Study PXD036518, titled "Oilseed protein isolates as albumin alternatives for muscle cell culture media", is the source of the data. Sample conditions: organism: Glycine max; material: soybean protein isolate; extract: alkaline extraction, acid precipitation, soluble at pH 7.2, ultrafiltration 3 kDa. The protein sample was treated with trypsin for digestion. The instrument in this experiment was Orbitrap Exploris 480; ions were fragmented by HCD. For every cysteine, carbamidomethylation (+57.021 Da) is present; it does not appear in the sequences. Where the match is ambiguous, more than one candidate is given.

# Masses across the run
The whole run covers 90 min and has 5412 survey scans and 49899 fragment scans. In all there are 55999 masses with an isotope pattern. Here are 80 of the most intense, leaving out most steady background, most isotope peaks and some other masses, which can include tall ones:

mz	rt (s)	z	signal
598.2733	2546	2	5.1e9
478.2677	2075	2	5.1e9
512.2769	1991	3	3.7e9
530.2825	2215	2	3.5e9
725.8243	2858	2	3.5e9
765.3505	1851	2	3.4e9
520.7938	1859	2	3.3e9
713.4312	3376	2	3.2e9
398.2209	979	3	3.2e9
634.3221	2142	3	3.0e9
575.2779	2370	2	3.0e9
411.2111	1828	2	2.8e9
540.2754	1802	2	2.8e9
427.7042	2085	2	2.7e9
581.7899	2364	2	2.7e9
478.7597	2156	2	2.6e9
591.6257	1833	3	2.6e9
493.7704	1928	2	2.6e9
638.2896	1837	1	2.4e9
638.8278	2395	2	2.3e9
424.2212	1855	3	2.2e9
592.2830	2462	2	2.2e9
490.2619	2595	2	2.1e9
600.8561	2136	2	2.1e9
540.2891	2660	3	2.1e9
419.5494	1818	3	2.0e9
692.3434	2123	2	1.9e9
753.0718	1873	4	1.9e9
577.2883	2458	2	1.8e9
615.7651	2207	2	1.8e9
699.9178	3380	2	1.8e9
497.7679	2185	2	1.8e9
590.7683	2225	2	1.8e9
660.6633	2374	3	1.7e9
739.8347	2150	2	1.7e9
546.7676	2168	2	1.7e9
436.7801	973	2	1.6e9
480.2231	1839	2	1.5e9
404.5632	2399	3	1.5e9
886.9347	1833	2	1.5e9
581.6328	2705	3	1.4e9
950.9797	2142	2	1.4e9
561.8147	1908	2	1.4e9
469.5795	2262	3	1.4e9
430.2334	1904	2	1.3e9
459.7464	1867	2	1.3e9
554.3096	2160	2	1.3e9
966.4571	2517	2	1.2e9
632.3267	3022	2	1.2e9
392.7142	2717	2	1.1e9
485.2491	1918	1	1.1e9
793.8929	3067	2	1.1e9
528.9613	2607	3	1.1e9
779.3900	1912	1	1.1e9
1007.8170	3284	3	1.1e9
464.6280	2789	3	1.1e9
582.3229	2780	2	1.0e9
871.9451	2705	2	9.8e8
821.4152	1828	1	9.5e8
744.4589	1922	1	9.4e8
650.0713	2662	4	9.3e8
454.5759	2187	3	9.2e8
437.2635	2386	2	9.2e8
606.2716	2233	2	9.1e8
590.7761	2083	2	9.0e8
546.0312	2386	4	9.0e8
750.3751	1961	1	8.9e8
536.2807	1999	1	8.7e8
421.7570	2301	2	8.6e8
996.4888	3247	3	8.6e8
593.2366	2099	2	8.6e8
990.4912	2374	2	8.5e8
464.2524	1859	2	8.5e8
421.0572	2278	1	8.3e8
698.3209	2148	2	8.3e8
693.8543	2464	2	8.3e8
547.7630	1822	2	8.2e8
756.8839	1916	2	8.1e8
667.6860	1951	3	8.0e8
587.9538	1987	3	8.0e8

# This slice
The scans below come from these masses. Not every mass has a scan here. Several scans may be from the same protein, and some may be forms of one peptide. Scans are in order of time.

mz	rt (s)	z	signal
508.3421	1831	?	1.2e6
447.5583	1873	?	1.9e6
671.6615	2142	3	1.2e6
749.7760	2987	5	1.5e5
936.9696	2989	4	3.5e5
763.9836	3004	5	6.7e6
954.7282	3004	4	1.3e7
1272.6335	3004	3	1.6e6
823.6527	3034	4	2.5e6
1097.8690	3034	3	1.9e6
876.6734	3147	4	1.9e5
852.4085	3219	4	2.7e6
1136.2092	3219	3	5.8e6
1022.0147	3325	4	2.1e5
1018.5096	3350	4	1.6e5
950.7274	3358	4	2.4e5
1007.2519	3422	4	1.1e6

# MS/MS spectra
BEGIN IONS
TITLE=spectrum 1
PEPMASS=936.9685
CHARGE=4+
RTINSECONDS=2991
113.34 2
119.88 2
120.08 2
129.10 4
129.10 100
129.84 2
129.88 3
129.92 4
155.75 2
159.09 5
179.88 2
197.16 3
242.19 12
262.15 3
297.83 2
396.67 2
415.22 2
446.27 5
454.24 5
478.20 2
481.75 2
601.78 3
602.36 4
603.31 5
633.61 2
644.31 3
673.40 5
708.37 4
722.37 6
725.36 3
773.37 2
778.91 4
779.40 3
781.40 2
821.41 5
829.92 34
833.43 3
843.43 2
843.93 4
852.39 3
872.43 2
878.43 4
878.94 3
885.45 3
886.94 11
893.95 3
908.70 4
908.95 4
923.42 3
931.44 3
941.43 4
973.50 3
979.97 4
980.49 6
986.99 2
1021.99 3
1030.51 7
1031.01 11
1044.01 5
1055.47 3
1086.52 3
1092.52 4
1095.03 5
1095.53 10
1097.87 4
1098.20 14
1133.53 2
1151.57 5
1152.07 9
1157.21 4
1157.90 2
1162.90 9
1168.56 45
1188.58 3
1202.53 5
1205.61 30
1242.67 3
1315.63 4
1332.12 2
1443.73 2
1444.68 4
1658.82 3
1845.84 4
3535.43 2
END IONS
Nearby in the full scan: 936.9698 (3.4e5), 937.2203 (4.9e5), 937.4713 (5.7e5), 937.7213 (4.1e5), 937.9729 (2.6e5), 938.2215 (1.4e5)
Assignment: LKPDNRIESEGGFIETWNPNNKPFQCAGVALSR
Match confidence: probable, 90%
From: Glycinin G2 (GY2, P04405) (or a close relative)
Peak assignments:
imm. F	120.08
imm. W	159.09
b2	242.19
y2	262.15
y4	446.27
internal PNNK	454.24
y6	602.36
y11(2+)	603.31
y7	673.40
b13(2+)	722.37
internal PDNRIE	725.36
b14(2+)	778.91
y14(2+)	781.40
y15-17(2+)	821.41
y15(2+)	829.92
y8	833.43
b15(2+)	843.43
b15(2+) M+1	843.93
y16-17(2+)	878.43
b16-17(2+)	885.45
y16(2+)	886.94
b16(2+)	893.95
y32(4+)	908.70
y32(4+) M+1	908.95
y17(2+)	979.97
b17(2+)	986.99
y18-17(2+)	1021.99
y18(2+)	1030.51
y18(2+) M+1	1031.01
b18(2+)	1044.01
y19-17(2+)	1086.52
y19(2+)	1095.03
y19(2+) M+1	1095.53
y29(3+)	1097.87
y29(3+) M+1	1098.20
y20(2+)	1151.57
y20(2+) M+1	1152.07
y31(3+)	1168.56
y11-17	1188.58
y11	1205.61
b13	1443.73
y15	1658.82

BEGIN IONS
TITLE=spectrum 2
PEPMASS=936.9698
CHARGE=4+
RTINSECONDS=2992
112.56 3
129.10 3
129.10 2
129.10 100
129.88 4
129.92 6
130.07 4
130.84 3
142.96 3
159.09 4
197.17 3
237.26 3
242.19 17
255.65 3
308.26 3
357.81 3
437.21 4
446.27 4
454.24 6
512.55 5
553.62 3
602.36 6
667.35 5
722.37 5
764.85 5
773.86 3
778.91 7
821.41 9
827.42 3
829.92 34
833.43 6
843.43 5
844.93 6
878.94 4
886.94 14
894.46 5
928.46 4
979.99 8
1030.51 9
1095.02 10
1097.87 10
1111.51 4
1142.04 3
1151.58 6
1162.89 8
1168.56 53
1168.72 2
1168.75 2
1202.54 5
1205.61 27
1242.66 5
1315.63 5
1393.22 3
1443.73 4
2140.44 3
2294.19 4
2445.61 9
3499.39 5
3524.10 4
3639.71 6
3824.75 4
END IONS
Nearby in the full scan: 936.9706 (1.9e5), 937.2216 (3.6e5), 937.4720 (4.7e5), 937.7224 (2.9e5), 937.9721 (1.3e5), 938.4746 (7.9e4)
The same precursor as scan 1 and at about the same time. Recurring here: scan 1's y15(2+), y16(2+), y17(2+), y18(2+), y19(2+), y20(2+), y29(3+) and y31(3+).
Assignment: LKPDNRIESEGGFIETWNPNNKPFQCAGVALSR
Match confidence: probable, 90%
From: Glycinin G2 (GY2, P04405) (or a close relative)
Peak assignments:
imm. W	159.09
b2	242.19
y4	446.27
internal PNNK	454.24
y15(3+)	553.62
y6	602.36
y12(2+)	667.35
b13(2+)	722.37
b14(2+)	778.91
y15-17(2+)	821.41
y15(2+)	829.92
y8	833.43
b15(2+)	843.43
y16(2+)	886.94
y17(2+)	979.99
y18(2+)	1030.51
y19(2+)	1095.02
y29(3+)	1097.87
y20(2+)	1151.58
y31(3+)	1168.56
y11	1205.61
b13	1443.73

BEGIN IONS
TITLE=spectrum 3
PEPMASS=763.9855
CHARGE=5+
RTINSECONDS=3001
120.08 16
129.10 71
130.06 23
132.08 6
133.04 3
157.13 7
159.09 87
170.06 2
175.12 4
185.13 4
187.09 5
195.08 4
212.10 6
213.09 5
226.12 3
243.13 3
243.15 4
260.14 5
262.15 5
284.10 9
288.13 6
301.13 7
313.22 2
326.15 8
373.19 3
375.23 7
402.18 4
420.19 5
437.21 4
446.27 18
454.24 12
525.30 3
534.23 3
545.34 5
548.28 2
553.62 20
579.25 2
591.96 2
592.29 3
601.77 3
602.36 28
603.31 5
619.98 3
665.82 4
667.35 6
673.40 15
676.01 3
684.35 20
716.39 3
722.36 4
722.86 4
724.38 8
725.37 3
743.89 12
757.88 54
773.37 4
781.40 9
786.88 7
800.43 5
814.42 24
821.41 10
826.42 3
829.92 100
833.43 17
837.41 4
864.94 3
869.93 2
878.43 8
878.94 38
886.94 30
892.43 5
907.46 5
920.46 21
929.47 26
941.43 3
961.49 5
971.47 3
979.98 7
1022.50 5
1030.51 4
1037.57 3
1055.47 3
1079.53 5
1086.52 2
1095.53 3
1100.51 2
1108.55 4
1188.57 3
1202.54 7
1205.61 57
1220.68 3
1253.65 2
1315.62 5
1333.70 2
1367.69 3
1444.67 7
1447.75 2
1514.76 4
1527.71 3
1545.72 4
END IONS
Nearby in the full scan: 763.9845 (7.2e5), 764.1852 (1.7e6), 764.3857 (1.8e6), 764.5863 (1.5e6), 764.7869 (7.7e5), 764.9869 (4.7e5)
Against scan 2, the neutral mass is about 71.04 Da heavier. Recurring here: that scan's y8, y11, y12(2+), y15(2+), y15(3+), y16(2+), y17(2+) and y18(2+). Moved by the same mass, divided by the ion's charge: that scan's b2 to 313.22 (b3 here), b13 to 1514.76 (b14 here), b13(2+) to 757.88 (b14(2+) here), b14(2+) to 814.42 (b15(2+) here), b15(2+) to 878.94 (b16(2+) here).
Assignment: ALKPDNRIESEGGFIETWNPNNKPFQCAGVALSR
Match confidence: confident, 99%
From: Glycinin G2 (GY2, P04405) (or a close relative)
Peak assignments:
imm. F	120.08
imm. C(cam)	133.04
a2	157.13
imm. W	159.09
y1	175.12
b2	185.13
internal NP	212.10
internal PD	213.09
internal NK	243.15
internal TW-28	260.14
y2	262.15
internal TW	288.13
internal WN	301.13
b3	313.22
internal NPN	326.15
internal PFQ	373.19
y3	375.23
internal TWN	402.18
y4	446.27
internal PNNK	454.24
b5	525.30
y5	545.34
y15(3+)	553.62
y6	602.36
y11(2+)	603.31
b17(3+)	619.98
y12(2+)	667.35
y7	673.40
b13(2+)	684.35
y13(2+)	724.38
b14(2+)	757.88
y14(2+)	781.40
b15(2+)	814.42
y15-17(2+)	821.41
y15(2+)	829.92
y8	833.43
y16-17(2+)	878.43
b16(2+)	878.94
y16(2+)	886.94
b17-18(2+)	920.46
b17(2+)	929.47
y9	961.49
y17-17(2+)	971.47
y17(2+)	979.98
b18(2+)	1022.50
y18(2+)	1030.51
b9	1037.57
b19(2+)	1079.53
y19-17(2+)	1086.52
y10	1108.55
y11-17	1188.57
y11	1205.61
b11	1253.65
y12	1333.70
b13	1367.69
y13	1447.75
b14	1514.76

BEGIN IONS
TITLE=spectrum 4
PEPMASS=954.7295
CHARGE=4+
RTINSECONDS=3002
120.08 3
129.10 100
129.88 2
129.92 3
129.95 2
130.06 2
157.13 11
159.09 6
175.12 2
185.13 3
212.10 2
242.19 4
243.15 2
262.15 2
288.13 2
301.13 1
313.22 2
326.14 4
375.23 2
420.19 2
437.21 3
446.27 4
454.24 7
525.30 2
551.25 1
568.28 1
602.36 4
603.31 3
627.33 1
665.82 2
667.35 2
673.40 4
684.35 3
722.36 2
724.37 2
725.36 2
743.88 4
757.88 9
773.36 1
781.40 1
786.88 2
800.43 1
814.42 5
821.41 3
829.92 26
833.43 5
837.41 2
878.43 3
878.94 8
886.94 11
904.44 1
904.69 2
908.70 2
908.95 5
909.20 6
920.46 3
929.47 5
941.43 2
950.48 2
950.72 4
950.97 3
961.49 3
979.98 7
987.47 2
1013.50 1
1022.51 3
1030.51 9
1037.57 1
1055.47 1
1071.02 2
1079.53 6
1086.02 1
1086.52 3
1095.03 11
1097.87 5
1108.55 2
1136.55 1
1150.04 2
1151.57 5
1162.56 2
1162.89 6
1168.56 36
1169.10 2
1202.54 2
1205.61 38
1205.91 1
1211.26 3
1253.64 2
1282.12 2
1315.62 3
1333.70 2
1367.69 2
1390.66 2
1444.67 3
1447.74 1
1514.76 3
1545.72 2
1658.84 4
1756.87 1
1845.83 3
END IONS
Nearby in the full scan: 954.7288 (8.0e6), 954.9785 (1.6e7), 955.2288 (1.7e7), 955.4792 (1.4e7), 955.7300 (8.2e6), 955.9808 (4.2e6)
The same neutral mass as scan 3, in a different charge state and at about the same time. Recurring here: scan 3's y12(2+), y13, y13(2+), y14(2+), y15(2+), y16(2+), y17(2+) and y18(2+).
Assignment: ALKPDNRIESEGGFIETWNPNNKPFQCAGVALSR
Match confidence: confident, 99%
From: Glycinin G2 (GY2, P04405) (or a close relative)
Peak assignments:
imm. F	120.08
a2	157.13
imm. W	159.09
y1	175.12
b2	185.13
internal NP	212.10
internal LK	242.19
internal NK	243.15
y2	262.15
internal TW	288.13
internal WN	301.13
b3	313.22
internal NPN	326.14
y3	375.23
y4	446.27
internal PNNK	454.24
b5	525.30
y6	602.36
y11(2+)	603.31
b11(2+)	627.33
y12(2+)	667.35
y7	673.40
b13(2+)	684.35
y13(2+)	724.37
internal PDNRIE	725.36
b14(2+)	757.88
y14(2+)	781.40
b15(2+)	814.42
y15-17(2+)	821.41
y15(2+)	829.92
y8	833.43
y16-17(2+)	878.43
b16(2+)	878.94
y16(2+)	886.94
y32(4+)	908.70
y32(4+) M+1	908.95
y32(4+) M+2	909.20
b17-18(2+)	920.46
b17(2+)	929.47
y9	961.49
y17(2+)	979.98
b18-18(2+)	1013.50
b18(2+)	1022.51
y18(2+)	1030.51
b9	1037.57
b19-17(2+)	1071.02
b19(2+)	1079.53
y19-18(2+)	1086.02
y19-17(2+)	1086.52
y19(2+)	1095.03
y29(3+)	1097.87
y10	1108.55
y20(2+)	1151.57
y31(3+)	1168.56
y11	1205.61
y32(3+)	1211.26
b11	1253.64
y23(2+)	1282.12
y12	1333.70
b13	1367.69
y13	1447.74
b14	1514.76
y15	1658.84
b16	1756.87

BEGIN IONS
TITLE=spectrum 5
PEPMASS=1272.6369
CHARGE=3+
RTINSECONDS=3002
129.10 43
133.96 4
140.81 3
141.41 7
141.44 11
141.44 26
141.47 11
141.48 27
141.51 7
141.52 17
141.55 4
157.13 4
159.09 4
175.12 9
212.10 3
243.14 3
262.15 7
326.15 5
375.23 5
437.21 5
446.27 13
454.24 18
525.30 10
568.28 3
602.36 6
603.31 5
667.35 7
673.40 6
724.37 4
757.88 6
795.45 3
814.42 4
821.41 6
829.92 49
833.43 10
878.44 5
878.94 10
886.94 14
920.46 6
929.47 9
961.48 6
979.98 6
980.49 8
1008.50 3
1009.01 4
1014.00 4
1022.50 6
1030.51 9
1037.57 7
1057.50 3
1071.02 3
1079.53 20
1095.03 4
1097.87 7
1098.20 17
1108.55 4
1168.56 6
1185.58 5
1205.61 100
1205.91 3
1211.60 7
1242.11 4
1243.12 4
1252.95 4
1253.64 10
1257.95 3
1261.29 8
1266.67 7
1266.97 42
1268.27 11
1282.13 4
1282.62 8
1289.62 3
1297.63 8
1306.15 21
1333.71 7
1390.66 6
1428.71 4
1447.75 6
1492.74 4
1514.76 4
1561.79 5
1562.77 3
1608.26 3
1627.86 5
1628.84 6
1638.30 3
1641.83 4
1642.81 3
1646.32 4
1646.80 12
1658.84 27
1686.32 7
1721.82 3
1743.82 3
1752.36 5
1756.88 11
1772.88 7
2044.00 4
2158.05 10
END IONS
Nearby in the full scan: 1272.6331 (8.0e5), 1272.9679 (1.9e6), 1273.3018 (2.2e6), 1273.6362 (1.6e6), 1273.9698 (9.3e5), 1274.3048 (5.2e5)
The same neutral mass as scan 4, in a different charge state and at about the same time. The peaks in common include scan 4's y15, y15(2+), y16(2+), y17(2+), y18(2+), y19(2+), y23(2+) and y31(3+).
Assignment: ALKPDNRIESEGGFIETWNPNNKPFQCAGVALSR
Match confidence: confident, 99%
From: Glycinin G2 (GY2, P04405) (or a close relative)
Peak assignments:
a2	157.13
imm. W	159.09
y1	175.12
internal NP	212.10
internal NK	243.14
y2	262.15
internal NPN	326.15
y3	375.23
y4	446.27
internal PNNK	454.24
b5	525.30
y6	602.36
y11(2+)	603.31
y12(2+)	667.35
y7	673.40
y13(2+)	724.37
b14(2+)	757.88
b7	795.45
b15(2+)	814.42
y15-17(2+)	821.41
y15(2+)	829.92
y8	833.43
y16-17(2+)	878.44
b16(2+)	878.94
y16(2+)	886.94
b17-18(2+)	920.46
b17(2+)	929.47
y9	961.48
y17(2+)	979.98
y17(2+) M+1	980.49
b18-17(2+)	1014.00
b18(2+)	1022.50
y18(2+)	1030.51
b9	1037.57
b19-17(2+)	1071.02
b19(2+)	1079.53
y19(2+)	1095.03
y10	1108.55
y31(3+)	1168.56
y11	1205.61
b22(2+)	1242.11
b11	1253.64
precursor-17(3+)	1266.97
y23(2+)	1282.13
y23(2+) M+1	1282.62
b23-17(2+)	1297.63
b23(2+)	1306.15
y12	1333.71
y13	1447.75
b14	1514.76
y14	1561.79
b15	1627.86
y15-17	1641.83
y15	1658.84
y31-17(2+)	1743.82
y31(2+)	1752.36
b16	1756.88
y16	1772.88
b18	2044.00
b19	2158.05

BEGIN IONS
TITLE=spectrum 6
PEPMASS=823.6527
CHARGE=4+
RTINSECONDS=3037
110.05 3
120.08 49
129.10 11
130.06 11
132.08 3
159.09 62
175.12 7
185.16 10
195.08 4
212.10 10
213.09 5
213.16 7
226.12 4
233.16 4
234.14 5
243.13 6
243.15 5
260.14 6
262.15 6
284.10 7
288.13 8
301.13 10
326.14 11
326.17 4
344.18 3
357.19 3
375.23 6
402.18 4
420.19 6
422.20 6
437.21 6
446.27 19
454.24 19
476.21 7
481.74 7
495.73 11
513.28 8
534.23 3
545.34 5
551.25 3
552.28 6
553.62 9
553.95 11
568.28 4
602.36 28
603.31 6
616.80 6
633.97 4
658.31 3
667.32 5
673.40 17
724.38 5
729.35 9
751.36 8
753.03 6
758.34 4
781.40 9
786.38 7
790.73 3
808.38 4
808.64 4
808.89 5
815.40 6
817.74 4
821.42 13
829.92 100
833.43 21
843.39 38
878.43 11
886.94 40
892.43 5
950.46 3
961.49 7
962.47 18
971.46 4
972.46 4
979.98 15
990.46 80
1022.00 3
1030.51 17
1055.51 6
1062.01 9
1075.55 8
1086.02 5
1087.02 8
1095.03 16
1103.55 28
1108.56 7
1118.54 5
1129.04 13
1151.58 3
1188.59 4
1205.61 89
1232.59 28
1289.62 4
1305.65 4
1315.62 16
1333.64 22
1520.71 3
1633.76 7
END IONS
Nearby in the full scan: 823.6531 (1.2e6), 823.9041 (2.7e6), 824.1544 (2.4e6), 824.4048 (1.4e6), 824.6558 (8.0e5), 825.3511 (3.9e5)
Compared with scan 1, this peptide measures about 453.26 Da lighter. Shared peaks include that scan's y11(2+), y14(2+), y15(2+), y16(2+), y17(2+), y18(2+), y19(2+) and y20(2+). Moved by the same mass, divided by the ion's charge: scan 1's b13 to 990.46 (b9 here), b13(2+) to 495.73 (b9(2+) here), b14(2+) to 552.28 (b10(2+) here), b15(2+) to 616.80 (b11(2+) here), b16(2+) to 667.32 (b12(2+) here).
Assignment: NRIESEGGFIETWNPNNKPFQCAGVALSR
Match confidence: confident, 99%
From: Glycinin G2 (GY2, P04405) (or a close relative)
Peak assignments:
imm. F	120.08
imm. W	159.09
y1	175.12
internal NP	212.10
internal TW-28	260.14
y2	262.15
internal TW	288.13
internal WN	301.13
internal NPN	326.14
internal IET-18	326.17
internal IET	344.18
internal NNK	357.19
y3	375.23
internal TWN	402.18
b8(2+)	422.20
y4	446.27
internal PNNK	454.24
b9(2+)	495.73
b4	513.28
y5	545.34
b10(2+)	552.28
y15(3+)	553.62
y15(3+) M+1	553.95
y6	602.36
y11(2+)	603.31
b11(2+)	616.80
b12-18(2+)	658.31
b12(2+)	667.32
y7	673.40
y13(2+)	724.38
b6	729.35
b13-18(2+)	751.36
y14(2+)	781.40
b7	786.38
b14-18(2+)	808.38
b14-18(2+) M+1	808.89
a8	815.40
y15-17(2+)	821.42
y15(2+)	829.92
y8	833.43
b8	843.39
y16-17(2+)	878.43
y16(2+)	886.94
y9	961.49
a9	962.47
y17-17(2+)	971.46
b9-18	972.46
y17(2+)	979.98
b9	990.46
y18-17(2+)	1022.00
y18(2+)	1030.51
a10	1075.55
y19-18(2+)	1086.02
y19(2+)	1095.03
b10	1103.55
y10	1108.56
y20(2+)	1151.58
y11-17	1188.59
y11	1205.61
b11	1232.59
a12	1305.65
b12-18	1315.62
b12	1333.64
b14	1633.76

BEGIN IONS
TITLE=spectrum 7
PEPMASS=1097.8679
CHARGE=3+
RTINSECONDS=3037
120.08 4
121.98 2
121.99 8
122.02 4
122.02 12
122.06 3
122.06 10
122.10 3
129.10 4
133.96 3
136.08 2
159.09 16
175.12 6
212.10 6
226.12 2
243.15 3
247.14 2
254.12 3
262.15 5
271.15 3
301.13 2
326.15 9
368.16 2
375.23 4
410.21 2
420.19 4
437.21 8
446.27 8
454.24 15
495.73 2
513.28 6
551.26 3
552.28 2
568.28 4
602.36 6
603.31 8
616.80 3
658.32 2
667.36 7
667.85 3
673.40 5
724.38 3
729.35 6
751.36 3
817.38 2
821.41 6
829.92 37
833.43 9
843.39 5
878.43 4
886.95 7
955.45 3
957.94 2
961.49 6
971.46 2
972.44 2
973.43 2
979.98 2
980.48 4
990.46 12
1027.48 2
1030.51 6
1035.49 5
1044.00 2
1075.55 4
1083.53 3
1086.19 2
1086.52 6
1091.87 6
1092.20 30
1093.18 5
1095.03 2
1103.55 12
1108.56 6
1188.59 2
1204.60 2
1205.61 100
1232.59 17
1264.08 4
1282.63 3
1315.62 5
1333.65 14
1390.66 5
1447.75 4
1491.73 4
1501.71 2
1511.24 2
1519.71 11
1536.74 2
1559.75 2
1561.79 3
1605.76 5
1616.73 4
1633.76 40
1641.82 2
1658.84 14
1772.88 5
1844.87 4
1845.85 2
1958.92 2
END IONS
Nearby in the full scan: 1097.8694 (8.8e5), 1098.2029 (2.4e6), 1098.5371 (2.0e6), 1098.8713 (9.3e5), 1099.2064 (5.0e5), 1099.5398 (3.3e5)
Same neutral mass as scan 6, in a different charge state and at about the same time. Shared peaks include scan 6's y11, y11(2+), y13(2+), y15(2+), y16(2+), y17(2+), y18(2+) and y19(2+).
Assignment: NRIESEGGFIETWNPNNKPFQCAGVALSR
Match confidence: confident, 99%
From: Glycinin G2 (GY2, P04405) (or a close relative)
Peak assignments:
imm. F	120.08
imm. W	159.09
y1	175.12
internal NP	212.10
internal NK	243.15
b2-17	254.12
y2	262.15
b2	271.15
internal WN	301.13
internal NPN	326.15
y3	375.23
y4	446.27
internal PNNK	454.24
b9(2+)	495.73
b4	513.28
b10(2+)	552.28
y6	602.36
y11(2+)	603.31
b11(2+)	616.80
b12-18(2+)	658.32
y12(2+)	667.36
y7	673.40
y13(2+)	724.38
b6	729.35
b13-18(2+)	751.36
b14(2+)	817.38
y15-17(2+)	821.41
y15(2+)	829.92
y8	833.43
b8	843.39
y16-17(2+)	878.43
y16(2+)	886.95
y9	961.49
b9-18	972.44
b9-17	973.43
y17(2+)	979.98
y17(2+) M+1	980.48
b9	990.46
y18(2+)	1030.51
b18-17(2+)	1035.49
b18(2+)	1044.00
a10	1075.55
b19-18(2+)	1083.53
b10-17	1086.52
precursor-18(3+)	1091.87
precursor-17(3+)	1092.20
y19(2+)	1095.03
b10	1103.55
y10	1108.56
y11-17	1188.59
a11	1204.60
y11	1205.61
b11	1232.59
b12-18	1315.62
b12	1333.65
y13	1447.75
b13-18	1501.71
y27(2+)	1511.24
b13	1519.71
y14	1561.79
a14	1605.76
b14-17	1616.73
b14	1633.76
y15-17	1641.82
y15	1658.84
y16	1772.88
b16	1844.87
b17	1958.92

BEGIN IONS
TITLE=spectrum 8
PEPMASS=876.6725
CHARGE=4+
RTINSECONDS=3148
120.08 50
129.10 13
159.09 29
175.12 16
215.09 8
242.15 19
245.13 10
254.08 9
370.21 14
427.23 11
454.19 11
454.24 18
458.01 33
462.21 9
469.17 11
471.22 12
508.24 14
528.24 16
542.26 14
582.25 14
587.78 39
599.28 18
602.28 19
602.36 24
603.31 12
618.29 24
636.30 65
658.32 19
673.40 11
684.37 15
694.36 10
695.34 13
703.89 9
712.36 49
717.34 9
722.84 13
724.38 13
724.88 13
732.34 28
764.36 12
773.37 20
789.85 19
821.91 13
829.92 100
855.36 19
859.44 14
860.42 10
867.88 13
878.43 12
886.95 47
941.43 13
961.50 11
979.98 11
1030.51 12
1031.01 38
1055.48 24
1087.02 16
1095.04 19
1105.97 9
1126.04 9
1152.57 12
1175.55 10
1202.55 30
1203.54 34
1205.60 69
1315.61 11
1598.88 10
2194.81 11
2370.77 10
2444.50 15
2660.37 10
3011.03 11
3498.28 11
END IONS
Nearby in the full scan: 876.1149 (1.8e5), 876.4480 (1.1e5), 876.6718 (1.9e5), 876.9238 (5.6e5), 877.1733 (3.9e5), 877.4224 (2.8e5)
Relative to scan 7, this peptide measures about 212.08 Da heavier. Recurring here: that scan's y11, y11(2+), y13(2+), y15(2+), y16(2+), y17(2+), y18(2+) and y19(2+). Moved by the same mass, divided by the ion's charge: that scan's b6 to 941.43 (b8 here), b8 to 1055.48 (b10 here), b9 to 1202.55 (b11 here), b10(2+) to 658.32 (b12(2+) here), b11(2+) to 722.84 (b13(2+) here).
Assignment: PDNRIESEGGFIETWNPNNKPFQCAGVALSR
Match confidence: probable, 90%
From: Glycinin G2 (GY2, P04405) (or a close relative)
Peak assignments:
imm. F	120.08
imm. W	159.09
y1	175.12
y2-17	245.13
internal PNNK	454.24
b8-18(2+)	462.21
b8(2+)	471.22
b10(2+)	528.24
y6	602.36
y11(2+)	603.31
b12(2+)	658.32
y7	673.40
b13(2+)	722.84
y13(2+)	724.38
y13(2+) M+1	724.88
b14-18(2+)	764.36
b14(2+)	773.37
y15(2+)	829.92
y16-17(2+)	878.43
y16(2+)	886.95
b8	941.43
y9	961.50
y17(2+)	979.98
y18(2+)	1030.51
b10	1055.48
y19(2+)	1095.04
b11	1202.55
y11	1205.60

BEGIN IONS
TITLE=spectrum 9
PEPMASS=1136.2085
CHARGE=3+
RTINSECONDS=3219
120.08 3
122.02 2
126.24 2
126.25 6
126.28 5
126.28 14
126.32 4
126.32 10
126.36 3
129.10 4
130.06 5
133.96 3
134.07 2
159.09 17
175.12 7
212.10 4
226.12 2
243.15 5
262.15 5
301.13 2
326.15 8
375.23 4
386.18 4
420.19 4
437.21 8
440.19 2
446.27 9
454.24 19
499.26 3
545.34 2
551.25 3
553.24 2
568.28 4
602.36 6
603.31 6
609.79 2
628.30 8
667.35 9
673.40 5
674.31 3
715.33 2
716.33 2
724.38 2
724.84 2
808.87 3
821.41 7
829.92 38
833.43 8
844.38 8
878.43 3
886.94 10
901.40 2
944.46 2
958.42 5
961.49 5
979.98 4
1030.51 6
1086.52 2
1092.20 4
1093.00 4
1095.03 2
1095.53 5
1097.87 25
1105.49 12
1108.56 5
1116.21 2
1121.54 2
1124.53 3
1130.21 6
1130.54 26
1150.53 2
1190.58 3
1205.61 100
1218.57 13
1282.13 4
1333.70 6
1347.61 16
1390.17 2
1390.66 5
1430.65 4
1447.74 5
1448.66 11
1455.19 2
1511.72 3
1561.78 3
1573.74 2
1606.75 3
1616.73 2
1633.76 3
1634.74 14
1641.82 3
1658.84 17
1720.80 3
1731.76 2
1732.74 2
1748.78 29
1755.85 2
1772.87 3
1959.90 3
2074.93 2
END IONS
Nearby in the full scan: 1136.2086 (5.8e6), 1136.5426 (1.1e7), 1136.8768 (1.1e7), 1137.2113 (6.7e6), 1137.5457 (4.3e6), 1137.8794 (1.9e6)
Against scan 8, the neutral mass is about 97.06 Da lighter. The peaks in common include that scan's y11, y11(2+), y13(2+), y15(2+), y16(2+), y17(2+), y18(2+) and y19(2+). Shifted by that mass, divided by the ion's charge: that scan's b8 to 844.38 (b7 here), b10 to 958.42 (b9 here), b11 to 1105.49 (b10 here), b12(2+) to 609.79 (b11(2+) here), b13(2+) to 674.31 (b12(2+) here).
Assignment: DNRIESEGGFIETWNPNNKPFQCAGVALSR
Match confidence: confident, 99%
From: Glycinin G2 (GY2, P04405) (or a close relative)
Peak assignments:
imm. F	120.08
imm. W	159.09
y1	175.12
internal NP	212.10
internal NK	243.15
y2	262.15
internal WN	301.13
internal NPN	326.15
y3	375.23
b3	386.18
internal NPNN	440.19
y4	446.27
internal PNNK	454.24
b4	499.26
y5	545.34
b10(2+)	553.24
y6	602.36
y11(2+)	603.31
b11(2+)	609.79
b5	628.30
y12(2+)	667.35
y7	673.40
b12(2+)	674.31
b6	715.33
y13(2+)	724.38
b13(2+)	724.84
b14-18(2+)	808.87
y15-17(2+)	821.41
y15(2+)	829.92
y8	833.43
b7	844.38
y16-17(2+)	878.43
y16(2+)	886.94
b8	901.40
y9-17	944.46
b9	958.42
y9	961.49
y17(2+)	979.98
y18(2+)	1030.51
y19-17(2+)	1086.52
b19-17(2+)	1093.00
y19(2+)	1095.03
y29(3+)	1097.87
b10	1105.49
y10	1108.56
precursor-18(3+)	1130.21
precursor-17(3+)	1130.54
a11	1190.58
y11	1205.61
b11	1218.57
y23(2+)	1282.13
y12	1333.70
b12	1347.61
y25(2+)	1390.17
y25(2+) M+1	1390.66
b13-18	1430.65
y13	1447.74
b13	1448.66
y14	1561.78
a14	1606.75
b14	1634.74
y15-17	1641.82
y15	1658.84
b15-17	1731.76
b15	1748.78
y16-17	1755.85
y16	1772.87

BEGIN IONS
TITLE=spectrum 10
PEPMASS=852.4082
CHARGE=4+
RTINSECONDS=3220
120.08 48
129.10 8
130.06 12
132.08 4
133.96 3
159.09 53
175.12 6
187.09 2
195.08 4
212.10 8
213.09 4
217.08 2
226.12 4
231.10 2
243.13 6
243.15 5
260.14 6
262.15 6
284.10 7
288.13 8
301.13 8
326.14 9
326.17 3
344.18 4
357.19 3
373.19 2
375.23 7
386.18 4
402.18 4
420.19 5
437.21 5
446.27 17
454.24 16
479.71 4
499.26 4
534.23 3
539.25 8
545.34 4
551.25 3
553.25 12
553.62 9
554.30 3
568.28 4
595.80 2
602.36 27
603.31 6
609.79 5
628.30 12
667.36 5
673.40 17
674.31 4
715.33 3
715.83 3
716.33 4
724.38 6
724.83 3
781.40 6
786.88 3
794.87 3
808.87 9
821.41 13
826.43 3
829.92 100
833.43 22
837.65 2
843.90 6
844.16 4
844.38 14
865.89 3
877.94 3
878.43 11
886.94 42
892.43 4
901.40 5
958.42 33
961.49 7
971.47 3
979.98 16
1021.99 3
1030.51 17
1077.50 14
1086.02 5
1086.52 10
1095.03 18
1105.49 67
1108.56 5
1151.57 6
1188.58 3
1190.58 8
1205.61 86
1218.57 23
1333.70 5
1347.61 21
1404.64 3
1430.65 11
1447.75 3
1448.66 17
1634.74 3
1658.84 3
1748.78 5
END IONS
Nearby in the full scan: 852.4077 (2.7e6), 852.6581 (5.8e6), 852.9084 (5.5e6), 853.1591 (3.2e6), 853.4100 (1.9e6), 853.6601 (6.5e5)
The same neutral mass as scan 9, in a different charge state and at about the same time. Shared peaks include that scan's y13, y13(2+), y15, y15(2+), y16(2+), y17(2+), y18(2+) and y19(2+).
Assignment: DNRIESEGGFIETWNPNNKPFQCAGVALSR
Match confidence: confident, 99%
From: Glycinin G2 (GY2, P04405) (or a close relative)
Peak assignments:
imm. F	120.08
imm. W	159.09
y1	175.12
internal NP	212.10
internal ET-18	213.09
internal ES	217.08
internal ET	231.10
internal IE	243.13
internal NK	243.15
internal TW-28	260.14
y2	262.15
internal TW	288.13
internal WN	301.13
internal NPN	326.14
internal IET-18	326.17
internal IET	344.18
internal NNK	357.19
internal PFQ	373.19
y3	375.23
b3	386.18
internal TWN	402.18
y4	446.27
internal PNNK	454.24
b9(2+)	479.71
b4	499.26
y5	545.34
b10(2+)	553.25
y15(3+)	553.62
y6	602.36
y11(2+)	603.31
b11(2+)	609.79
b5	628.30
y12(2+)	667.36
y7	673.40
b12(2+)	674.31
b6	715.33
b13-18(2+)	715.83
b13-18(2+) M+1	716.33
y13(2+)	724.38
b13(2+)	724.83
y14(2+)	781.40
b14-18(2+)	808.87
y15-17(2+)	821.41
y15(2+)	829.92
y8	833.43
b7	844.38
b15-18(2+)	865.89
y16-18(2+)	877.94
y16-17(2+)	878.43
y16(2+)	886.94
b8	901.40
b9	958.42
y9	961.49
y17-17(2+)	971.47
y17(2+)	979.98
y18-17(2+)	1021.99
y18(2+)	1030.51
a10	1077.50
y19-18(2+)	1086.02
y19-17(2+)	1086.52
y19(2+)	1095.03
b10	1105.49
y10	1108.56
y20(2+)	1151.57
y11-17	1188.58
a11	1190.58
y11	1205.61
b11	1218.57
y12	1333.70
b12	1347.61
b13-18	1430.65
y13	1447.75
b13	1448.66
b14	1634.74
y15	1658.84
b15	1748.78

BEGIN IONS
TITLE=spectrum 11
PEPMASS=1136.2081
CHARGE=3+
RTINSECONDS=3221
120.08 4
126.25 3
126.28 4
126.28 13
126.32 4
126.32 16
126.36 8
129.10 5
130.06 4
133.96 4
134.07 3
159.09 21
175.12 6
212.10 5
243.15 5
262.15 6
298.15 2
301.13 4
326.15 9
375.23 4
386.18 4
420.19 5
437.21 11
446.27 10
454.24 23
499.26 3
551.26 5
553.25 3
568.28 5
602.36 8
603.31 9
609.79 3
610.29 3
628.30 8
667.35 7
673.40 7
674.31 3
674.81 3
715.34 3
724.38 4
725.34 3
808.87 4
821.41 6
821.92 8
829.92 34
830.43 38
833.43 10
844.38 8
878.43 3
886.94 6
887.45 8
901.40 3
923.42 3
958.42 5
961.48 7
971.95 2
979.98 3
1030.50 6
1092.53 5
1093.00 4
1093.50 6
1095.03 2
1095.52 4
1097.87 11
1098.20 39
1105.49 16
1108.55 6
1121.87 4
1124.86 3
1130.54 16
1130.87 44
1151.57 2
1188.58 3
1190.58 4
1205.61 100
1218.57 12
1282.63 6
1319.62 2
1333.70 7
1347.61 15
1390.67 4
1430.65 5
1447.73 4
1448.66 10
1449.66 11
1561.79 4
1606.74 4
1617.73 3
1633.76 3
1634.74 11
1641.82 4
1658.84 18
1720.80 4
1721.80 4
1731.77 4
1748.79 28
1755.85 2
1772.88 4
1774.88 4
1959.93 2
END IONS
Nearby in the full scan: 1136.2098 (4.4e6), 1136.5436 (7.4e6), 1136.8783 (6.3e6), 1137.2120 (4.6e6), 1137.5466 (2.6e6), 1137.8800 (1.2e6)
The same precursor as scan 9 and at about the same time. Shared peaks include scan 9's y15, y15(2+), y16, y16(2+), y17(2+), y18(2+), y19(2+) and y29(3+).
Assignment: DNRIESEGGFIETWNPNNKPFQCAGVALSR
Match confidence: confident, 99%
From: Glycinin G2 (GY2, P04405) (or a close relative)
Peak assignments:
imm. F	120.08
imm. W	159.09
y1	175.12
internal NP	212.10
internal NK	243.15
y2	262.15
internal WN	301.13
internal NPN	326.15
y3	375.23
b3	386.18
y4	446.27
internal PNNK	454.24
b4	499.26
b10(2+)	553.25
y6	602.36
y11(2+)	603.31
b11(2+)	609.79
b5-18	610.29
b5	628.30
y12(2+)	667.35
y7	673.40
b12(2+)	674.31
b12(2+) M+1	674.81
b6	715.34
y13(2+)	724.38
b14-18(2+)	808.87
y15-17(2+)	821.41
y15-17(2+) M+1	821.92
y15(2+)	829.92
y15(2+) M+1	830.43
y8	833.43
b7	844.38
y16-17(2+)	878.43
y16(2+)	886.94
y16(2+) M+1	887.45
b8	901.40
b16(2+)	923.42
b9	958.42
y9	961.48
y17(2+)	979.98
y18(2+)	1030.50
b19-17(2+)	1093.00
b19-17(2+) M+1	1093.50
y19(2+)	1095.03
y19(2+) M+1	1095.52
y29(3+)	1097.87
y29(3+) M+1	1098.20
b10	1105.49
y10	1108.55
precursor-17(3+)	1130.54
precursor-17(3+) M+1	1130.87
y20(2+)	1151.57
y11-17	1188.58
a11	1190.58
y11	1205.61
b11	1218.57
a12	1319.62
y12	1333.70
b12	1347.61
b13-18	1430.65
b13	1448.66
b13 M+1	1449.66
y14	1561.79
a14	1606.74
b14	1634.74
y15-17	1641.82
y15	1658.84
a15	1720.80
a15 M+1	1721.80
b15-17	1731.77
b15	1748.79
y16-17	1755.85
y16	1772.88

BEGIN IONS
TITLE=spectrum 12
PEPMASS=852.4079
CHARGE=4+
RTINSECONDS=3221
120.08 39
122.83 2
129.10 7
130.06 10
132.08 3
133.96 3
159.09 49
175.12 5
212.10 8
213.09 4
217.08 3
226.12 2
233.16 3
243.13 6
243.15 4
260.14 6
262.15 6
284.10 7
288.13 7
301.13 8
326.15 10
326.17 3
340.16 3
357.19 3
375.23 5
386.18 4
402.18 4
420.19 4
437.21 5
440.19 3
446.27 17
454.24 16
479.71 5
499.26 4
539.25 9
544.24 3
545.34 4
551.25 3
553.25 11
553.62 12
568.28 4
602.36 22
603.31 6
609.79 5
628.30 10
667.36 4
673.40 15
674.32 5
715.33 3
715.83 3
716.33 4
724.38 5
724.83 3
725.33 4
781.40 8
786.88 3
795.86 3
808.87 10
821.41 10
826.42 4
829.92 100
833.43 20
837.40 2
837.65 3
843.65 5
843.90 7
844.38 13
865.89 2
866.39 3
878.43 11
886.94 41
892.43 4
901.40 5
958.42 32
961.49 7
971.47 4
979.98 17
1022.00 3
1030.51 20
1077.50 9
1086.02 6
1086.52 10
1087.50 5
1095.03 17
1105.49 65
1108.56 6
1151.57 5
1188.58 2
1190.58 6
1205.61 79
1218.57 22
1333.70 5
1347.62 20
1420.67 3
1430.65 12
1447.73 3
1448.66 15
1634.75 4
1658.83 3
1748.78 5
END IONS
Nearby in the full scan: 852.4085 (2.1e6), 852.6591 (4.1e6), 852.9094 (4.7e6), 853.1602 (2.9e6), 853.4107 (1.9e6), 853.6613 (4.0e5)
The same neutral mass as scan 11, in a different charge state and at about the same time. The peaks in common include that scan's y13(2+), y15, y15(2+), y16(2+), y17(2+), y18(2+), y19(2+) and y20(2+).
Assignment: DNRIESEGGFIETWNPNNKPFQCAGVALSR
Match confidence: confident, 99%
From: Glycinin G2 (GY2, P04405) (or a close relative)
Peak assignments:
imm. F	120.08
imm. W	159.09
y1	175.12
internal NP	212.10
internal ES	217.08
internal IE	243.13
internal TW-28	260.14
y2	262.15
internal TW	288.13
internal WN	301.13
internal NPN	326.15
internal NNK	357.19
y3	375.23
b3	386.18
internal TWN	402.18
internal NPNN	440.19
y4	446.27
internal PNNK	454.24
b9(2+)	479.71
b4	499.26
b10-18(2+)	544.24
y5	545.34
b10(2+)	553.25
y15(3+)	553.62
y6	602.36
y11(2+)	603.31
b11(2+)	609.79
b5	628.30
y12(2+)	667.36
y7	673.40
b6	715.33
b13-18(2+)	715.83
b13-18(2+) M+1	716.33
y13(2+)	724.38
b13(2+)	724.83
b13(2+) M+1	725.33
y14(2+)	781.40
b14-18(2+)	808.87
y15-17(2+)	821.41
y15(2+)	829.92
y8	833.43
b7	844.38
b15-18(2+)	865.89
b15-17(2+)	866.39
y16-17(2+)	878.43
y16(2+)	886.94
b8	901.40
b9	958.42
y9	961.49
y17-17(2+)	971.47
y17(2+)	979.98
y18-17(2+)	1022.00
y18(2+)	1030.51
a10	1077.50
y19-18(2+)	1086.02
y19-17(2+)	1086.52
y19(2+)	1095.03
b10	1105.49
y10	1108.56
y20(2+)	1151.57
y11-17	1188.58
a11	1190.58
y11	1205.61
b11	1218.57
y12	1333.70
b12	1347.62
a13	1420.67
b13-18	1430.65
y13	1447.73
b13	1448.66
b14	1634.75
y15	1658.83
b15	1748.78

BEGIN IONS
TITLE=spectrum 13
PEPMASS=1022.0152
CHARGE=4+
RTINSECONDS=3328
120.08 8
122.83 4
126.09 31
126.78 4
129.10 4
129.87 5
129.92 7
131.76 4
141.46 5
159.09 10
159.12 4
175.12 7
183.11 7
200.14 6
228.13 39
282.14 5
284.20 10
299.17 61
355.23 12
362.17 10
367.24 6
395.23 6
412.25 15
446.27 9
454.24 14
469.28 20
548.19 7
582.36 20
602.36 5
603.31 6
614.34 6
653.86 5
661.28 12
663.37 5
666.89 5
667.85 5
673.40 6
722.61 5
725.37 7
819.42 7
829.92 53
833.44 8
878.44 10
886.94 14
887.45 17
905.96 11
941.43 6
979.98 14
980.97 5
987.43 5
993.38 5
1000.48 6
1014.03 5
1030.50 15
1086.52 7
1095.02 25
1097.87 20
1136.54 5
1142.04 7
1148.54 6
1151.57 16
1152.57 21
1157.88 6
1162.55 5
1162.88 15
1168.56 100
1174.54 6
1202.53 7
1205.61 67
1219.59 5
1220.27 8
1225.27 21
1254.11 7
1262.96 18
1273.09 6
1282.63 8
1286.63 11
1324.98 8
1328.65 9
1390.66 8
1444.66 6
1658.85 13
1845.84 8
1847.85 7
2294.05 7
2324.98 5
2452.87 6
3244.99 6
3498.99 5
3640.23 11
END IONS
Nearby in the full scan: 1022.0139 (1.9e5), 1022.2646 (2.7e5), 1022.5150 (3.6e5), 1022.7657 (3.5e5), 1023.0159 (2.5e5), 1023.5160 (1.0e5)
Relative to scan 3, the neutral mass is about 269.14 Da heavier. Shared peaks include scan 3's y6, y7, y11, y11(2+), y15(2+), y16(2+), y17(2+) and y18(2+). Shifted by that mass: scan 3's b3 to 582.36 (b5 here).
Assignment: LNALK[+42.0106]PDNRIESEGGFIETWNPNNKPFQCAGVALSR
Match confidence: probable, 90%
From: Glycinin G2 (GY2, P04405) (or a close relative)
Peak assignments:
imm. F	120.08
imm. K(ac)-17	126.09
imm. W	159.09
y1	175.12
a2	200.14
b2	228.13
b3-17	282.14
internal LK[+42.0106]	284.20
b3	299.17
internal ALK[+42.0106]	355.23
b4-17	395.23
b4	412.25
y4	446.27
internal PNNK	454.24
internal NALK[+42.0106]	469.28
b5	582.36
y6	602.36
y11(2+)	603.31
b11(2+)	653.86
internal PFQCAG	661.28
y7	673.40
y15(2+)	829.92
y16(2+)	886.94
y16(2+) M+1	887.45
y17(2+)	979.98
y18(2+)	1030.50
y19-17(2+)	1086.52
y19(2+)	1095.02
y29(3+)	1097.87
y20(2+)	1151.57
y31(3+)	1168.56
y11	1205.61
y32(3+)	1225.27
b22-17(2+)	1254.11
y33(3+)	1262.96
y34(3+)	1286.63
y15	1658.85

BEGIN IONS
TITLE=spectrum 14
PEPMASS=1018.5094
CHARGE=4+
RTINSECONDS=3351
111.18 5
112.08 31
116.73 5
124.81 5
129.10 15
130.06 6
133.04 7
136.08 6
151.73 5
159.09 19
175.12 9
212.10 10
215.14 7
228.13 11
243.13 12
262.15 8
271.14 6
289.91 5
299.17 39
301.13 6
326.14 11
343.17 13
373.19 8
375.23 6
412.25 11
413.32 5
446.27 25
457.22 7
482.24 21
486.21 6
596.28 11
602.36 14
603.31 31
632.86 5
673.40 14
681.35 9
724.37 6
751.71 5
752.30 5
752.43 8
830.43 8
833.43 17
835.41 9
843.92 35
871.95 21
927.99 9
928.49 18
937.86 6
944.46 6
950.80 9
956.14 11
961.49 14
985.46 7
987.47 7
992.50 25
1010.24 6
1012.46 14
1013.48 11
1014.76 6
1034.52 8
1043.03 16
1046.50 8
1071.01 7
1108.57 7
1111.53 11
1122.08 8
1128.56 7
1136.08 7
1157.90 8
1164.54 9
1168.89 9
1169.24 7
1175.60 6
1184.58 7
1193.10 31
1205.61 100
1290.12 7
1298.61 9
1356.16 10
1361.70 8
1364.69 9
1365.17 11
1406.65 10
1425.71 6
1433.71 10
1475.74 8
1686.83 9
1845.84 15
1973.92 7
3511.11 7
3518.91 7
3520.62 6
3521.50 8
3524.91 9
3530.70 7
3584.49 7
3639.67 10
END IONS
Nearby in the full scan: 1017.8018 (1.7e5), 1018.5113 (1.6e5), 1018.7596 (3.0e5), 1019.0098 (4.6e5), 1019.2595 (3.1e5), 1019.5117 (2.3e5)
Against scan 13, the neutral mass is about 14.02 Da lighter. The peaks in common include scan 13's b3, b4, y1, y4, y6, y7, y11 and y11(2+).
Assignment: LNALKPDNRIESEGGFIETWNPNNK[+27.9949]PFQCAGVALSR
Match confidence: probable, 90%
From: Glycinin G2 (GY2, P04405) (or a close relative)
Peak assignments:
imm. C(cam)	133.04
imm. W	159.09
y1	175.12
internal NP	212.10
internal IE-28	215.14
b2	228.13
internal IE	243.13
y2	262.15
internal NK[+27.9949]	271.14
b3	299.17
internal WN	301.13
internal NPN	326.14
internal PFQ	373.19
y3	375.23
b4	412.25
y4	446.27
internal PNNK[+27.9949]	482.24
y6	602.36
y11(2+)	603.31
b11(2+)	632.86
y7	673.40
y12(2+)	681.35
b7	752.43
y8	833.43
y15-17(2+)	835.41
y15(2+)	843.92
b17(2+)	927.99
b17(2+) M+1	928.49
y9-17	944.46
b25(3+)	956.14
y9	961.49
y17-17(2+)	985.46
b18(2+)	992.50
b19-17(2+)	1034.52
b19(2+)	1043.03
y10	1108.57
b20(2+)	1136.08
b21-17(2+)	1184.58
b21(2+)	1193.10
y11	1205.61
b23-17(2+)	1290.12
y12	1361.70
b25(2+)	1433.71
y13	1475.74
y15	1686.83

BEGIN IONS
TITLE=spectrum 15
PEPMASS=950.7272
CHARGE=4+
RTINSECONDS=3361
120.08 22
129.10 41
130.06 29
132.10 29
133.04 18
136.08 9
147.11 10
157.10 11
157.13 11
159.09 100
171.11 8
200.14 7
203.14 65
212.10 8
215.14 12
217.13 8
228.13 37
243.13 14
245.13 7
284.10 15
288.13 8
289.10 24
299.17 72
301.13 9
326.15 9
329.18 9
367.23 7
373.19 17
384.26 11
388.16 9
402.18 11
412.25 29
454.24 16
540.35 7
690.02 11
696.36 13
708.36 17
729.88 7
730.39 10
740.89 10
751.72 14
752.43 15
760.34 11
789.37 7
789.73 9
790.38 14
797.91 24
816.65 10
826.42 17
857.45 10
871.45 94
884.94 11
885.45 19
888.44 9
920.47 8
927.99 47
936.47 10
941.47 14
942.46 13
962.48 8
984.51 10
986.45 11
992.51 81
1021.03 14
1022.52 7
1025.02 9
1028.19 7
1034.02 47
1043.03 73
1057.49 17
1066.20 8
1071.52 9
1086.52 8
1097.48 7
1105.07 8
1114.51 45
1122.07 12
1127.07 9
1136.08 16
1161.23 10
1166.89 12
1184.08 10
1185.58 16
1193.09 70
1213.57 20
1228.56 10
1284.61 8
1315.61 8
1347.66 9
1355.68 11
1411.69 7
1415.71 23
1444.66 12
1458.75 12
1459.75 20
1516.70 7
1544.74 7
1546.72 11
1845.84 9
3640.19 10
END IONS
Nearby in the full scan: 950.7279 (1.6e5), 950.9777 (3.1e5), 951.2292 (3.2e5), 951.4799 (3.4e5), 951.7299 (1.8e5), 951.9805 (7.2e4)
Relative to scan 14, this peptide measures about 271.13 Da lighter. Recurring here: that scan's b3, b4, b7, b17(2+), b18(2+), b19(2+), b20(2+) and b21(2+). Moved by the same mass, divided by the ion's charge: that scan's y15 to 1415.71 (y13 here), y15(2+) to 708.36 (y13(2+) here).
Assignment: LNALKPDNRIESEGGFIETWNPNNKPFQCAGVAL
Match confidence: confident, 99%
From: Glycinin G2 (GY2, P04405) (or a close relative)
Peak assignments:
imm. F	120.08
internal GV-28	129.10
y1	132.10
imm. C(cam)	133.04
internal GV	157.10
imm. W	159.09
internal VA	171.11
a2	200.14
y2	203.14
internal NP	212.10
internal IE-28	215.14
internal PF-28	217.13
b2	228.13
internal IE	243.13
internal PF	245.13
internal TW	288.13
internal QC	289.10
b3	299.17
internal WN	301.13
internal NPN	326.15
internal PFQ	373.19
a4	384.26
internal CAGV	388.16
internal TWN	402.18
b4	412.25
internal PNNK	454.24
b5	540.35
y13(2+)	708.36
b13(2+)	740.89
b7	752.43
b15(2+)	797.91
b16(2+)	871.45
b17(2+)	927.99
y9	962.48
b18(2+)	992.51
b27(3+)	1028.19
b19-18(2+)	1034.02
b19(2+)	1043.03
b20-18(2+)	1127.07
b20(2+)	1136.08
b31(3+)	1166.89
b21-18(2+)	1184.08
b21(2+)	1193.09
y13	1415.71

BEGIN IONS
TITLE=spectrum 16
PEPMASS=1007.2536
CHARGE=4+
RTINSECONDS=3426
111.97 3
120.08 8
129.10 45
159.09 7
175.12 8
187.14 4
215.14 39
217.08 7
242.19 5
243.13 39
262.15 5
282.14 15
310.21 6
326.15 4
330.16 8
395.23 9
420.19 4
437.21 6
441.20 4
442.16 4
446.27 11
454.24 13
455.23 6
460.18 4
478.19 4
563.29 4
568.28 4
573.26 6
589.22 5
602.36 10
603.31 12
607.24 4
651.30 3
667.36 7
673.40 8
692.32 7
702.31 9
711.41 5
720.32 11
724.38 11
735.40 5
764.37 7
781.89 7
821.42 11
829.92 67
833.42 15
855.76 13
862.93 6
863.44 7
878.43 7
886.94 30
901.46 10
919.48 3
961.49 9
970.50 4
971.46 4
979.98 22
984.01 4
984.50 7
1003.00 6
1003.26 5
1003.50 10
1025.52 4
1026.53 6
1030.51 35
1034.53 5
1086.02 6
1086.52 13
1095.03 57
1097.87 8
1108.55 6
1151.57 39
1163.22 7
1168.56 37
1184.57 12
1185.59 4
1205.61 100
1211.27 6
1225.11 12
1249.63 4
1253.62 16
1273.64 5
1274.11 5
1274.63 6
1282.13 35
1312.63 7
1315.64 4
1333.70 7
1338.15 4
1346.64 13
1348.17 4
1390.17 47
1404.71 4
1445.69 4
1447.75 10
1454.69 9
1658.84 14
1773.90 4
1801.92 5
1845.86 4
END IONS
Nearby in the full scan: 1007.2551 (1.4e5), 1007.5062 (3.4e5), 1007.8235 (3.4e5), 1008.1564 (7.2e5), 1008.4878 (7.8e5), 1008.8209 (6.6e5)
Compared with scan 14, this peptide measures about 45.02 Da lighter. Recurring here: that scan's y4, y6, y7, y8, y9, y10, y11 and y11(2+).
Assignment: LN[-17.0265]ALKPDNRIESEGGFIETWNPNNKPFQCAGVALSR
Match confidence: likely, 70%
From: Glycinin G2 (GY2, P04405) (or a close relative), if the peptide is right
Peak assignments:
imm. F	120.08
imm. W	159.09
y1	175.12
internal IE-28	215.14
internal ES	217.08
internal LK	242.19
internal IE	243.13
y2	262.15
b3	282.14
internal NPN	326.15
internal IES	330.16
b4	395.23
y4	446.27
internal PNNK	454.24
internal KPDN	455.23
y6	602.36
y11(2+)	603.31
y12(2+)	667.36
y7	673.40
y13(2+)	724.38
b7	735.40
y15-17(2+)	821.42
y15(2+)	829.92
y8	833.42
b16(2+)	862.93
b16(2+) M+1	863.44
y16-17(2+)	878.43
y16(2+)	886.94
b17(2+)	919.48
y9	961.49
y17(2+)	979.98
precursor-17(4+)	1003.00
precursor-17(4+) M+1	1003.26
precursor-17(4+) M+2	1003.50
b19-18(2+)	1025.52
y18(2+)	1030.51
b19(2+)	1034.53
y19-18(2+)	1086.02
y19-17(2+)	1086.52
y19(2+)	1095.03
y29(3+)	1097.87
y10	1108.55
y20(2+)	1151.57
y31(3+)	1168.56
b21(2+)	1184.57
y11	1205.61
y32(3+)	1211.27
y21(2+)	1225.11
y22(2+)	1253.62
y23(2+)	1282.13
y12	1333.70
b24-18(2+)	1338.15
y24(2+)	1346.64
y25(2+)	1390.17
y26-18(2+)	1445.69
y13	1447.75
y26(2+)	1454.69
y15	1658.84

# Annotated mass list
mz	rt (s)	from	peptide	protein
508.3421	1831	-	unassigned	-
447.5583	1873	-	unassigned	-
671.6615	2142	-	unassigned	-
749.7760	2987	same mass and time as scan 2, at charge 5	LKPDNRIESEGGFIETWNPNNKPFQCAGVALSR	GY2 (or a close relative)
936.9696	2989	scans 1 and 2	LKPDNRIESEGGFIETWNPNNKPFQCAGVALSR	GY2 (or a close relative)
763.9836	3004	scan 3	ALKPDNRIESEGGFIETWNPNNKPFQCAGVALSR	GY2 (or a close relative)
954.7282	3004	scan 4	ALKPDNRIESEGGFIETWNPNNKPFQCAGVALSR	GY2 (or a close relative)
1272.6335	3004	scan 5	ALKPDNRIESEGGFIETWNPNNKPFQCAGVALSR	GY2 (or a close relative)
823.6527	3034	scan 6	NRIESEGGFIETWNPNNKPFQCAGVALSR	GY2 (or a close relative)
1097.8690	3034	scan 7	NRIESEGGFIETWNPNNKPFQCAGVALSR	GY2 (or a close relative)
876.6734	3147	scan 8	PDNRIESEGGFIETWNPNNKPFQCAGVALSR	GY2 (or a close relative)
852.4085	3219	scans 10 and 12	DNRIESEGGFIETWNPNNKPFQCAGVALSR	GY2 (or a close relative)
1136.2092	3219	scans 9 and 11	DNRIESEGGFIETWNPNNKPFQCAGVALSR	GY2 (or a close relative)
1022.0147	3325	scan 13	LNALK[+42.0106]PDNRIESEGGFIETWNPNNKPFQCAGVALSR	GY2 (or a close relative)
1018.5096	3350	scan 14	LNALKPDNRIESEGGFIETWNPNNK[+27.9949]PFQCAGVALSR	GY2 (or a close relative)
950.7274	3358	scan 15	LNALKPDNRIESEGGFIETWNPNNKPFQCAGVAL	GY2 (or a close relative)
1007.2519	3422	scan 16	LN[-17.0265]ALKPDNRIESEGGFIETWNPNNKPFQCAGVALSR (uncertain)	GY2 (or a close relative), if the peptide is right

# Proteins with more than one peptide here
- Scans 1, 2, 3, 4, 5, 6, 7, 8, 9, 10, 11, 12, 13, 14 and 15: 7 peptides of Glycinin G2 (GY2, P04405). These scans cover residues 33-68 of its 485 residues. Each could also come from a close relative. Scan 16 may belong here too.